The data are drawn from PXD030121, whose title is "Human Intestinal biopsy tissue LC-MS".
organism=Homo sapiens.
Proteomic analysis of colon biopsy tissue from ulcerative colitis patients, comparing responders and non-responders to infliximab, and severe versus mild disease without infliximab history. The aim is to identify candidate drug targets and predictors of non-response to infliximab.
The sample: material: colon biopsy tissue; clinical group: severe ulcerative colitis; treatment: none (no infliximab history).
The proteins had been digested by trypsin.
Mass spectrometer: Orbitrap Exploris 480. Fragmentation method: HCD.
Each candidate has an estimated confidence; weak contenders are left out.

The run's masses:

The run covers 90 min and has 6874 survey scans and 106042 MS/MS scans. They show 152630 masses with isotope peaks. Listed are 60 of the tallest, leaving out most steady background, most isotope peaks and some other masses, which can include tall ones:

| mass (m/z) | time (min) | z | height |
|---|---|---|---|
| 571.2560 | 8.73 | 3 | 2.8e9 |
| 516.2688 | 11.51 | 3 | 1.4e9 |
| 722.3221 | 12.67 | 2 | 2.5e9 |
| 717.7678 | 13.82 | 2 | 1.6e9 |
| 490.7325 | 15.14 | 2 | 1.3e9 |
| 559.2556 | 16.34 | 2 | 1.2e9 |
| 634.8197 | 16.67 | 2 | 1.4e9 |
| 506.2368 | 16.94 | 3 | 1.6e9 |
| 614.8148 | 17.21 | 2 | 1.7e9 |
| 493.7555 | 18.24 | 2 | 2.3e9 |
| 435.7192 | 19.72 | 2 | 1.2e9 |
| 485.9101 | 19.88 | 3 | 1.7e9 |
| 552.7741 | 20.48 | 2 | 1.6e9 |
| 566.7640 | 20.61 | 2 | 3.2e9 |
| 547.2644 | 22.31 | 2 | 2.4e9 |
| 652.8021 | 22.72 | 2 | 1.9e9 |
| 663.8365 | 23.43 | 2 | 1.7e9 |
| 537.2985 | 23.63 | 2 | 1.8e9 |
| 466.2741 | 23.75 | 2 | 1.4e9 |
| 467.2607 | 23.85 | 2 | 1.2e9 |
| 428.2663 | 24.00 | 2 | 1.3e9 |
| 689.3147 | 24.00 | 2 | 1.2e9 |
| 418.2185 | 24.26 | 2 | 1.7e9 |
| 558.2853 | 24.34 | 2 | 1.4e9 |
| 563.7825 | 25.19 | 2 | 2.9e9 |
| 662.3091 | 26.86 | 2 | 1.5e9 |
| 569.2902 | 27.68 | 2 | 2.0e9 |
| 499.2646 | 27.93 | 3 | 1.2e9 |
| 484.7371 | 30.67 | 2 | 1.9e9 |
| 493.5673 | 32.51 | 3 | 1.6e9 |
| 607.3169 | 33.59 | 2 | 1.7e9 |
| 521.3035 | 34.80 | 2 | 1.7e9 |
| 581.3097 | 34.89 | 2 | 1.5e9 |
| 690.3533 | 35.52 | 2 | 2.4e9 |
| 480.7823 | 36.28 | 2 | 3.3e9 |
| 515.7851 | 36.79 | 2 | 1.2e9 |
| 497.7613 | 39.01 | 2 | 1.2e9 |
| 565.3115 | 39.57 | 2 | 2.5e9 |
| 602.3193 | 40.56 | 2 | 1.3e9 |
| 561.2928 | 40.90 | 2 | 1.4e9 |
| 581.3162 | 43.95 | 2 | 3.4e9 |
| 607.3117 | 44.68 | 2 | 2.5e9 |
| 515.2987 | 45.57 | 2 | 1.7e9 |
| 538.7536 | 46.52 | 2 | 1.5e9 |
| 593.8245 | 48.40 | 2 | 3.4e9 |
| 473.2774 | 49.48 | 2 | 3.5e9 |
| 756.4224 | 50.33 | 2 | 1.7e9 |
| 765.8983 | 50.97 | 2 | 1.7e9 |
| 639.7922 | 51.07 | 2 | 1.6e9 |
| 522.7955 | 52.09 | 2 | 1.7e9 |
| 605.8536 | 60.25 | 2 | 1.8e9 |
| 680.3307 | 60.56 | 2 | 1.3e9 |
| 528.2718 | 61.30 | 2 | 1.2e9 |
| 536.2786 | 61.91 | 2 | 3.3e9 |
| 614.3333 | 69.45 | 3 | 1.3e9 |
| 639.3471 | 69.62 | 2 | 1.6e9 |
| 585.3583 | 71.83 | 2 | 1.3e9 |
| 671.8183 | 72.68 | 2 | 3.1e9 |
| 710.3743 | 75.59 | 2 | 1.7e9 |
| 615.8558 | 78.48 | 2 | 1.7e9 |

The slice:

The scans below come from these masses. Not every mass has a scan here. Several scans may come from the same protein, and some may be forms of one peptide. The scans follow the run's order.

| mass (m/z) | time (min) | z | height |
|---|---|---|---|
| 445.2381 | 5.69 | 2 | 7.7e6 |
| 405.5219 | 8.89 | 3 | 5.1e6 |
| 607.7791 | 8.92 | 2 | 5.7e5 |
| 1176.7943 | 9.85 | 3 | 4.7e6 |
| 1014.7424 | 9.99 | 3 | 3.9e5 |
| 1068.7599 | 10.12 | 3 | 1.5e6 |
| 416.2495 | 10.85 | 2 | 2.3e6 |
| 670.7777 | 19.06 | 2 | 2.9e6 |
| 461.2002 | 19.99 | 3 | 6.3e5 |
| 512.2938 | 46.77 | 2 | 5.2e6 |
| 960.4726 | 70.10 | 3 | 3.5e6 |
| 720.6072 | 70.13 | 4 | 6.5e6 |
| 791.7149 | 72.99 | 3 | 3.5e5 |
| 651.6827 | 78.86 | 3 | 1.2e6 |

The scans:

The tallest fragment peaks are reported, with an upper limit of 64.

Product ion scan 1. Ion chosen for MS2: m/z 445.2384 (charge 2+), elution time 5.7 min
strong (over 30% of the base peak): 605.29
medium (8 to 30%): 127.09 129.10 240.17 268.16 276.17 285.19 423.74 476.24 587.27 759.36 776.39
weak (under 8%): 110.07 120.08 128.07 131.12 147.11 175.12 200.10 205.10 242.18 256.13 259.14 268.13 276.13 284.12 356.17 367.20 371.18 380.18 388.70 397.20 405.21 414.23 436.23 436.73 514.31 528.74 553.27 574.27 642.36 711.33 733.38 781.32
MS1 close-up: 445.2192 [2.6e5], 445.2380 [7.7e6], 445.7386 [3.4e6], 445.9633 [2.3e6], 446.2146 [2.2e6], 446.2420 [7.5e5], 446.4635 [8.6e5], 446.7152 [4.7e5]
Peptide: LK(+43.01)EAETR (prob. 0.85)
Protein: Tropomyosin alpha-4 chain (TPM4, P67936) (or a close relative)
Peaks accounted for:
- 175.12: y1
- 276.17: y2
- 405.21: y3
- 476.24: y4
- 605.29: y5
- 776.39: y6
- 388.70: y6++
- 285.19: b2
- 414.23: b3
- 259.14: y2-NH3
- 587.27: y5-H2O
- 759.36: y6-NH3
- 380.18: y6-NH3++
- 268.16: b2-NH3
- 397.20: b3-NH3
- 436.23: parent-H2O++
- 436.73: parent-NH3++

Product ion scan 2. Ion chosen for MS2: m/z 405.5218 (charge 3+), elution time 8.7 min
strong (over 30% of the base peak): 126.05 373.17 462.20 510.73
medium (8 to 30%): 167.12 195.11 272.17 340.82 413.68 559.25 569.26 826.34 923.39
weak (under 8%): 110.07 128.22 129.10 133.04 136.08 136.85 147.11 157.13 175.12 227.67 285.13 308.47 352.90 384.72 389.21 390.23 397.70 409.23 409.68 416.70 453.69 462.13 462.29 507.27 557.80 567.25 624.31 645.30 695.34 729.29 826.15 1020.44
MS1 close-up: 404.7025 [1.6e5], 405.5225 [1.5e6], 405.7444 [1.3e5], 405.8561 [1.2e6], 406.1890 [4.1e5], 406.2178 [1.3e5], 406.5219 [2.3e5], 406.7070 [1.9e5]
Peptide: PPPPPC(+57.02)C(+57.02)HPR (prob. 0.99)
Protein: Immunoglobulin alpha-2 heavy chain (P0DOX2) (or a close relative)
Peaks accounted for:
- 175.12: y1
- 272.17: y2
- 409.23: y3
- 569.26: y4
- 285.13: y4++
- 729.29: y5
- 826.34: y6
- 413.68: y6++
- 923.39: y7
- 462.20: y7++
- 308.47: y7+++
- 1020.44: y8
- 510.73: y8++
- 340.82: y8+++
- 559.25: y9++
- 373.17: y9+++
- 195.11: b2
- 389.21: b4
- 453.69: y7-NH3++
- 167.12: a2
- 110.07: immonium H
- 133.04: immonium C(cam)

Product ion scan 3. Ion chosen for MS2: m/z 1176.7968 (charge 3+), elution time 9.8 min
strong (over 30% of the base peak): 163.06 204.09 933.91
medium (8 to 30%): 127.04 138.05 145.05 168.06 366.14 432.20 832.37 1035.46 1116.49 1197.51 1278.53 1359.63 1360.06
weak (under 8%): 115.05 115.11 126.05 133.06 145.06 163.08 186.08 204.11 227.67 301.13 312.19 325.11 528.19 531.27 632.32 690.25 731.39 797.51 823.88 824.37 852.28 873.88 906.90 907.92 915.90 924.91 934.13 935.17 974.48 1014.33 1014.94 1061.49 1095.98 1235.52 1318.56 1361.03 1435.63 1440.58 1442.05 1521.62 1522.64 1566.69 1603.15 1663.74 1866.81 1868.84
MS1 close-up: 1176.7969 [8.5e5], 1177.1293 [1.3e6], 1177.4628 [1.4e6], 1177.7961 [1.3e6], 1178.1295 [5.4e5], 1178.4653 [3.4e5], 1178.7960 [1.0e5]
Peptide: HYTN(+1864.63)SSQDVTVPC(+57.02)R (prob. 0.90)
Protein: Immunoglobulin alpha-2 heavy chain (P0DOX2) (or a close relative)
Peaks accounted for:
- 432.20: y3
- 531.27: y4
- 632.32: y5
- 731.39: y6
- 974.48: y8
- 1061.49: y9
- 301.13: b2
- 138.05: HexNAc fragment oxonium
- 168.06: HexNAc-2H2O oxonium
- 186.08: HexNAc-H2O oxonium
- 204.09: HexNAc oxonium
- 366.14: HexHexNAc oxonium
- 528.19: Hex2HexNAc oxonium
- 832.37: Y0++
- 933.91: Y1++
- 1035.46: Y2++
- 1116.49: Y3++
- 1197.51: Y4++
- 1278.53: Y5++
- 1663.74: Y0
- 1866.81: Y1

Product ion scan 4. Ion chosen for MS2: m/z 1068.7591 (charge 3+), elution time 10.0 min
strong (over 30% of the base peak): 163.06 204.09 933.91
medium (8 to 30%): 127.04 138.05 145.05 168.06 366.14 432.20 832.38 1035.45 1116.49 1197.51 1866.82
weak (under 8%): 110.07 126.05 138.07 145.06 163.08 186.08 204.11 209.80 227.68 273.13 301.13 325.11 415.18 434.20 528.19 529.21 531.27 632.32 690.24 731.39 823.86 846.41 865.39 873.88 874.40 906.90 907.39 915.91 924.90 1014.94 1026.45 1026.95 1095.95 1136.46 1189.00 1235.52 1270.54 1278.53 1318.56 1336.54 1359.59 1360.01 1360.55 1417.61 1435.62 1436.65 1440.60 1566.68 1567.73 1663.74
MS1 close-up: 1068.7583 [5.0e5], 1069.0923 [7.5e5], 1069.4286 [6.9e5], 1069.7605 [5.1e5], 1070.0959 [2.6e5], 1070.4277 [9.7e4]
Peptide: HYTN(+1540.53)SSQDVTVPC(+57.02)R (prob. 0.90)
Protein: Immunoglobulin alpha-2 heavy chain (P0DOX2) (or a close relative)
Peaks accounted for:
- 432.20: y3
- 531.27: y4
- 632.32: y5
- 731.39: y6
- 846.41: y7
- 301.13: b2
- 415.18: y3-NH3
- 273.13: a2
- 138.05: HexNAc fragment oxonium
- 168.06: HexNAc-2H2O oxonium
- 186.08: HexNAc-H2O oxonium
- 204.09: HexNAc oxonium
- 366.14: HexHexNAc oxonium
- 528.19: Hex2HexNAc oxonium
- 832.38: Y0++
- 933.91: Y1++
- 1035.45: Y2++
- 1116.49: Y3++
- 1197.51: Y4++
- 1278.53: Y5++
- 1663.74: Y0
- 1866.82: Y1
- 110.07: immonium H

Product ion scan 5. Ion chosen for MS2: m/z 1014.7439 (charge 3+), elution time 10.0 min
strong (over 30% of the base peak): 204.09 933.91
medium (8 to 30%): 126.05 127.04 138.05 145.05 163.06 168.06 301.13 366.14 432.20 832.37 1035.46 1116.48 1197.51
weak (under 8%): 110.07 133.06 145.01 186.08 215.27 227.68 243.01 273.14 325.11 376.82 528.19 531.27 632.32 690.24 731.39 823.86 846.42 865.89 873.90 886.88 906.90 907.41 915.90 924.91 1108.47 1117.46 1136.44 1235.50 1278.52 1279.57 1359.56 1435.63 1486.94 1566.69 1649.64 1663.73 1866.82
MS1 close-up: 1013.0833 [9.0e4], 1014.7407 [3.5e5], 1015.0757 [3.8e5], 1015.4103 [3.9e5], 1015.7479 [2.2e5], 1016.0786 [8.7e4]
Peptide: HYTN(+1378.48)SSQDVTVPC(+57.02)R (prob. 0.90)
Protein: Immunoglobulin alpha-2 heavy chain (P0DOX2) (or a close relative)
Peaks accounted for:
- 432.20: y3
- 531.27: y4
- 632.32: y5
- 731.39: y6
- 846.42: y7
- 301.13: b2
- 273.14: a2
- 138.05: HexNAc fragment oxonium
- 168.06: HexNAc-2H2O oxonium
- 186.08: HexNAc-H2O oxonium
- 204.09: HexNAc oxonium
- 366.14: HexHexNAc oxonium
- 528.19: Hex2HexNAc oxonium
- 832.37: Y0++
- 933.91: Y1++
- 1035.46: Y2++
- 1116.48: Y3++
- 1197.51: Y4++
- 1278.52: Y5++
- 1663.73: Y0
- 1866.82: Y1
- 110.07: immonium H

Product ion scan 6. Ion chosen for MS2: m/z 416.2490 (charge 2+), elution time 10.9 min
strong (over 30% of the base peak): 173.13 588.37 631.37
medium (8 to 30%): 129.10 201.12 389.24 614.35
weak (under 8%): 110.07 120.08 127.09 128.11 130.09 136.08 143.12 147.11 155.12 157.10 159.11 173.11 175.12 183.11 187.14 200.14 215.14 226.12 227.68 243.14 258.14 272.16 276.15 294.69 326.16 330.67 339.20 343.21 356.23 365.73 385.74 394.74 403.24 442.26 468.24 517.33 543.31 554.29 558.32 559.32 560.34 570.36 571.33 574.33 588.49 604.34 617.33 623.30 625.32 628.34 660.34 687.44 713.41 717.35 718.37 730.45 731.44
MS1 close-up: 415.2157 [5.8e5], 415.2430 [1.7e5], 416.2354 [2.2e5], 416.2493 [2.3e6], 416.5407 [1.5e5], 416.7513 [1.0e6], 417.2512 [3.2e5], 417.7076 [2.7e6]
Peptide: TVAK(+43.01)LEK (prob. 0.90)
Protein: Tropomyosin alpha-4 chain (TPM4, P67936)
Peaks accounted for:
- 147.11: y1
- 276.15: y2
- 389.24: y3
- 560.34: y4
- 631.37: y5
- 730.45: y6
- 365.73: y6++
- 201.12: b2
- 272.16: b3
- 129.10: y1-H2O
- 130.09: y1-NH3
- 258.14: y2-H2O
- 543.31: y4-NH3
- 614.35: y5-NH3
- 713.41: y6-NH3
- 183.11: b2-H2O
- 173.13: a2
- 243.14: AK(+43.01) internal
- 356.23: AK(+43.01)L internal

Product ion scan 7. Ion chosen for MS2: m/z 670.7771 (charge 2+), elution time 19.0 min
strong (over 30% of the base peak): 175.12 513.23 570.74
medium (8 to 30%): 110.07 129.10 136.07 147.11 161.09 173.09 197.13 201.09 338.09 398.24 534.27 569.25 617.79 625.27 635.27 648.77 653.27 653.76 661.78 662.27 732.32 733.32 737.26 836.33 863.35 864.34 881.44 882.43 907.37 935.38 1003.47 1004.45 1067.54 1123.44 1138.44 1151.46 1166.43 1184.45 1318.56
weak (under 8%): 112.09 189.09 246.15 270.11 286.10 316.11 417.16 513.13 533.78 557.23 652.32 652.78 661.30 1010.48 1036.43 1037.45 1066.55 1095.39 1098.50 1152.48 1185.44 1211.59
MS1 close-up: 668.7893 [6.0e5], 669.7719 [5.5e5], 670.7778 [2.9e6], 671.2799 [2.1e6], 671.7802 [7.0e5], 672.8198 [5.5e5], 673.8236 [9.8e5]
Peptide: AEDTAVYYC(+57.02)AR, carrying a sodium ion in place of a proton (+21.982 Da) at an undetermined site (prob. 0.90)
Protein: Immunoglobulin alpha-2 heavy chain (P0DOX2) (or a close relative)
Peaks accounted for:
- 175.12: y1
- 246.15: y2
- 569.25: y4
- 732.32: y5
- 1003.47: y8
- 570.74: y9++
- 635.27: y10++
- 201.09: b2
- 338.09: b3
- 935.38: b8
- 1095.39: b9
- 1166.43: b10
- 1123.44: y9-NH3
- 173.09: a2
- 1138.44: a10
- 661.78: parent-H2O++
- 662.27: parent-NH3++
- 112.09: immonium R-NH3
- 136.07: immonium Y

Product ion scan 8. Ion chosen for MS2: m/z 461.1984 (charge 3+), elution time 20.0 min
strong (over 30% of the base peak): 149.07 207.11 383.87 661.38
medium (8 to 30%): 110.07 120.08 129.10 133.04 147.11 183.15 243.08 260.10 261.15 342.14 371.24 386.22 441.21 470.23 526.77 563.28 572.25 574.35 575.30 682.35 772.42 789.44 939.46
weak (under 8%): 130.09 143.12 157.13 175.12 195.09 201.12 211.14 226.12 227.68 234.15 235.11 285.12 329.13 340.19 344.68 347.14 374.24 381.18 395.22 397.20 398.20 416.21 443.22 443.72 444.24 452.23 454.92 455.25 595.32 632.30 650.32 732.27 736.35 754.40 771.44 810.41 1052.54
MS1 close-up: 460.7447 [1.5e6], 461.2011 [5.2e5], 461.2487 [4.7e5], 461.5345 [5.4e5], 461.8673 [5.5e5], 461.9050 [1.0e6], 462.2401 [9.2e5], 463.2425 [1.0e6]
Peptide: KGETFSC(+57.02)MVGHE (prob. 0.90)
Protein: Immunoglobulin alpha-2 heavy chain (P0DOX2) (or a close relative)
Peaks accounted for:
- 285.12: y2
- 342.14: y3
- 441.21: y4
- 572.25: y5
- 732.27: y6
- 416.21: b4
- 563.28: b5
- 650.32: b6
- 398.20: b4-H2O
- 632.30: b6-H2O
- 110.07: immonium H
- 120.08: immonium F
- 133.04: immonium C(cam)

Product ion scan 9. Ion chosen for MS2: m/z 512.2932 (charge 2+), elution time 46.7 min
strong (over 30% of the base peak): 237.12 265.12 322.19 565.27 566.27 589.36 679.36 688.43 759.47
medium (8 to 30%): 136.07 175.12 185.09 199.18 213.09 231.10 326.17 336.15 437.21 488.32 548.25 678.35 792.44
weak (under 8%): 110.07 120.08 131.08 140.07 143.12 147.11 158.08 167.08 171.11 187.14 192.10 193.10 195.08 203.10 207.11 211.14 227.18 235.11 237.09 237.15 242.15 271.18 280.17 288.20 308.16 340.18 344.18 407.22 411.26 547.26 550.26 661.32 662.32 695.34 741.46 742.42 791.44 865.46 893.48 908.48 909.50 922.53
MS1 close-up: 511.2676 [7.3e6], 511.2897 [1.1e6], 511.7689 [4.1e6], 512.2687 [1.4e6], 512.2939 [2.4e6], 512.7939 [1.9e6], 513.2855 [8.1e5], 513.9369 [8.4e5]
Peptide: TYAVTSILR (prob. 0.99)
Protein: Immunoglobulin alpha-2 heavy chain (P0DOX2) (or a close relative)
Peaks accounted for:
- 175.12: y1
- 288.20: y2
- 488.32: y4
- 589.36: y5
- 688.43: y6
- 759.47: y7
- 922.53: y8
- 265.12: b2
- 336.15: b3
- 271.18: y2-NH3
- 741.46: y7-H2O
- 237.12: a2
- 308.16: a3
- 143.12: AV-CO internal
- 171.11: AV internal
- 199.18: IL-CO internal
- 207.11: YA-CO internal
- 227.18: IL internal
- 235.11: YA internal
- 136.07: immonium Y

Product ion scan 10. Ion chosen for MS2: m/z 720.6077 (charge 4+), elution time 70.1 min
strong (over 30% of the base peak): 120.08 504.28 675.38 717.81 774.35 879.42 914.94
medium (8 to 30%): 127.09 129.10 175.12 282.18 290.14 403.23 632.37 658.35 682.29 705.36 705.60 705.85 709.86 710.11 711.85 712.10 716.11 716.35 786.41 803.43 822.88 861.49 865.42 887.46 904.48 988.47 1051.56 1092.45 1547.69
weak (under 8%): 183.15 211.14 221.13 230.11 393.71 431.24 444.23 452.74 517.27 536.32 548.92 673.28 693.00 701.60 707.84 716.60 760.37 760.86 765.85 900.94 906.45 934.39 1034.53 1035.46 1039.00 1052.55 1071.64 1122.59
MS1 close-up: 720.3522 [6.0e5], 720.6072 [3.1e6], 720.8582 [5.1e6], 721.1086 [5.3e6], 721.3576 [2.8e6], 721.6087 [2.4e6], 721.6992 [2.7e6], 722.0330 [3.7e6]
Peptide: KGETFSC(+57.02)MVGHEALPLAFTQK(+43.01)TIDR (prob. 0.90)
Protein: Immunoglobulin alpha-2 heavy chain (P0DOX2) (or a close relative)
Peaks accounted for:
- 175.12: y1
- 290.14: y2
- 403.23: y3
- 504.28: y4
- 675.38: y5
- 803.43: y6
- 904.48: y7
- 452.74: y7++
- 1051.56: y8
- 1122.59: y9
- 682.29: b12++
- 717.81: b13++
- 1547.69: b14
- 774.35: b14++
- 822.88: b15++
- 548.92: b15+++
- 879.42: b16++
- 914.94: b17++
- 988.47: b18++
- 1039.00: b19++
- 693.00: b19+++
- 658.35: y5-NH3
- 786.41: y6-NH3
- 393.71: y6-NH3++
- 887.46: y7-NH3
- 444.23: y7-NH3++
- 1034.53: y8-NH3
- 517.27: y8-H2O++
- 673.28: b12-H2O++
- 716.35: parent-NH3++++
- 183.15: LP-CO internal
- 211.14: LP internal
- 230.11: TQ internal
- 282.18: ALP internal
- 120.08: immonium F
- 716.60: parent-NH3++++ M+1

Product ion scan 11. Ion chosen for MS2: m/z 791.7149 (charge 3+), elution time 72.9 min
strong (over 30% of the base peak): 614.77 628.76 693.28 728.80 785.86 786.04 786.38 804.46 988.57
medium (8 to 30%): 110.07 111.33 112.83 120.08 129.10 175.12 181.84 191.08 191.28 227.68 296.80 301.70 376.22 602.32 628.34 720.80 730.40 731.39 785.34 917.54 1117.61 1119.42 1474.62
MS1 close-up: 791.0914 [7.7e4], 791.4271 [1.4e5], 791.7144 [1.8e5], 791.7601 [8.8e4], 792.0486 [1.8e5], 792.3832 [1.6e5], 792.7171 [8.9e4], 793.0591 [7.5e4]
Peptide: KGETFSC(+57.02)MVGHEALPLAFTQK plus a sodium ion in place of a proton (+21.982 Da), site not determined (prob. 0.40)
Protein: Immunoglobulin alpha-2 heavy chain (P0DOX2) (or a close relative), if the peptide is right
Peaks accounted for:
- 376.22: y3
- 804.46: y7
- 917.54: y8
- 988.57: y9
- 1117.61: y10
- 628.76: b11++
- 693.28: b12++
- 728.80: b13++
- 785.34: b14++
- 129.10: y1-H2O
- 786.04: parent-NH3+++
- 110.07: immonium H
- 120.08: immonium F
- 786.38: parent-NH3+++ M+1

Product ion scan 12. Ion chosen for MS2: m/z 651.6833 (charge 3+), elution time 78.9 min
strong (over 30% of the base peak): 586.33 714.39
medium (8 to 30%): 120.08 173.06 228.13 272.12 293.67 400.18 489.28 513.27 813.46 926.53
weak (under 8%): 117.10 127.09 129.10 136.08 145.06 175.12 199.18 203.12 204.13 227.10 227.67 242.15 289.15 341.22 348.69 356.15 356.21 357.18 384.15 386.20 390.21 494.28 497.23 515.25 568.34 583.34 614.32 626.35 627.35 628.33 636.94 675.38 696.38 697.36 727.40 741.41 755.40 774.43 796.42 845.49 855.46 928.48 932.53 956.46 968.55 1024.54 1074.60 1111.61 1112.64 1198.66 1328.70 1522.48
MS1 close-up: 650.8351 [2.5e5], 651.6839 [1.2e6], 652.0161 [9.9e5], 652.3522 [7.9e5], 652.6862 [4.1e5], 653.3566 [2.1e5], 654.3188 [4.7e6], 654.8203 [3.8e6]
Peptide: (+43.01)-EVQLVETGGGLIQPGGSLR (prob. 0.90)
Protein: Immunoglobulin alpha-2 heavy chain (P0DOX2) (or a close relative)
Peaks accounted for:
- 175.12: y1
- 489.28: y5
- 586.33: y6
- 293.67: y6++
- 714.39: y7
- 1111.61: y12
- 173.06: b1
- 272.12: b2
- 400.18: b3
- 513.27: b4
- 956.46: b9
- 696.38: y7-H2O
- 697.36: y7-NH3
- 348.69: y7-H2O++
- 145.06: a1
- 228.13: VQ internal
- 242.15: QL internal
- 341.22: VQL internal

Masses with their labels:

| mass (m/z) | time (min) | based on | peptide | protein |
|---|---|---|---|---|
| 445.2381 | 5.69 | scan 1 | LK(+43.01)EAETR | TPM4 (or a close relative) |
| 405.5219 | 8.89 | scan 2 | PPPPPC(+57.02)C(+57.02)HPR | Immunoglobulin alpha-2 heavy chain (P0DOX2) (or a close relative) |
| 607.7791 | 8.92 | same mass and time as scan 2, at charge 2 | PPPPPC(+57.02)C(+57.02)HPR | Immunoglobulin alpha-2 heavy chain (P0DOX2) (or a close relative) |
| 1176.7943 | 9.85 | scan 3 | HYTN(+1864.63)SSQDVTVPC(+57.02)R | Immunoglobulin alpha-2 heavy chain (P0DOX2) (or a close relative) |
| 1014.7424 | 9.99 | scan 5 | HYTN(+1378.48)SSQDVTVPC(+57.02)R | Immunoglobulin alpha-2 heavy chain (P0DOX2) (or a close relative) |
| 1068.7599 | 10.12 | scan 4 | HYTN(+1540.53)SSQDVTVPC(+57.02)R | Immunoglobulin alpha-2 heavy chain (P0DOX2) (or a close relative) |
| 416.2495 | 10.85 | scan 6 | TVAK(+43.01)LEK | TPM4 |
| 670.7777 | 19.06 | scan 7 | AEDTAVYYC(+57.02)AR plus a sodium ion in place of a proton (+21.982 Da), site not determined | Immunoglobulin alpha-2 heavy chain (P0DOX2) (or a close relative) |
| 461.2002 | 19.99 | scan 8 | KGETFSC(+57.02)MVGHE | Immunoglobulin alpha-2 heavy chain (P0DOX2) (or a close relative) |
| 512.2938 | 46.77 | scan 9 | TYAVTSILR | Immunoglobulin alpha-2 heavy chain (P0DOX2) (or a close relative) |
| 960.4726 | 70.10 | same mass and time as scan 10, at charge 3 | KGETFSC(+57.02)MVGHEALPLAFTQK(+43.01)TIDR | Immunoglobulin alpha-2 heavy chain (P0DOX2) (or a close relative) |
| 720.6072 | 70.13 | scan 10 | KGETFSC(+57.02)MVGHEALPLAFTQK(+43.01)TIDR | Immunoglobulin alpha-2 heavy chain (P0DOX2) (or a close relative) |
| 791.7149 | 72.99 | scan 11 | KGETFSC(+57.02)MVGHEALPLAFTQK and a sodium ion in place of a proton (+21.982 Da), position not fixed by the fragments (only a guess) | Immunoglobulin alpha-2 heavy chain (P0DOX2) (or a close relative), if the peptide is right |
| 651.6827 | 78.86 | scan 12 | (+43.01)-EVQLVETGGGLIQPGGSLR | Immunoglobulin alpha-2 heavy chain (P0DOX2) (or a close relative) |

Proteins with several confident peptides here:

- Scans 1 and 6: 2 peptides of Tropomyosin alpha-4 chain (TPM4, P67936). These scans cover residues 196-202 and 209-215 of its 248 residues. 1 of the peptides could also come from a close relative.
- Scans 2, 3, 4, 5, 7, 8, 9, 10 and 12: 7 peptides of Immunoglobulin alpha-2 heavy chain (P0DOX2). These scans cover residues 1-19, 87-97, 204-217, 219-228, 393-401 and 409-433 of its 455 residues. Each could also come from a close relative. Scan 11 may belong here too.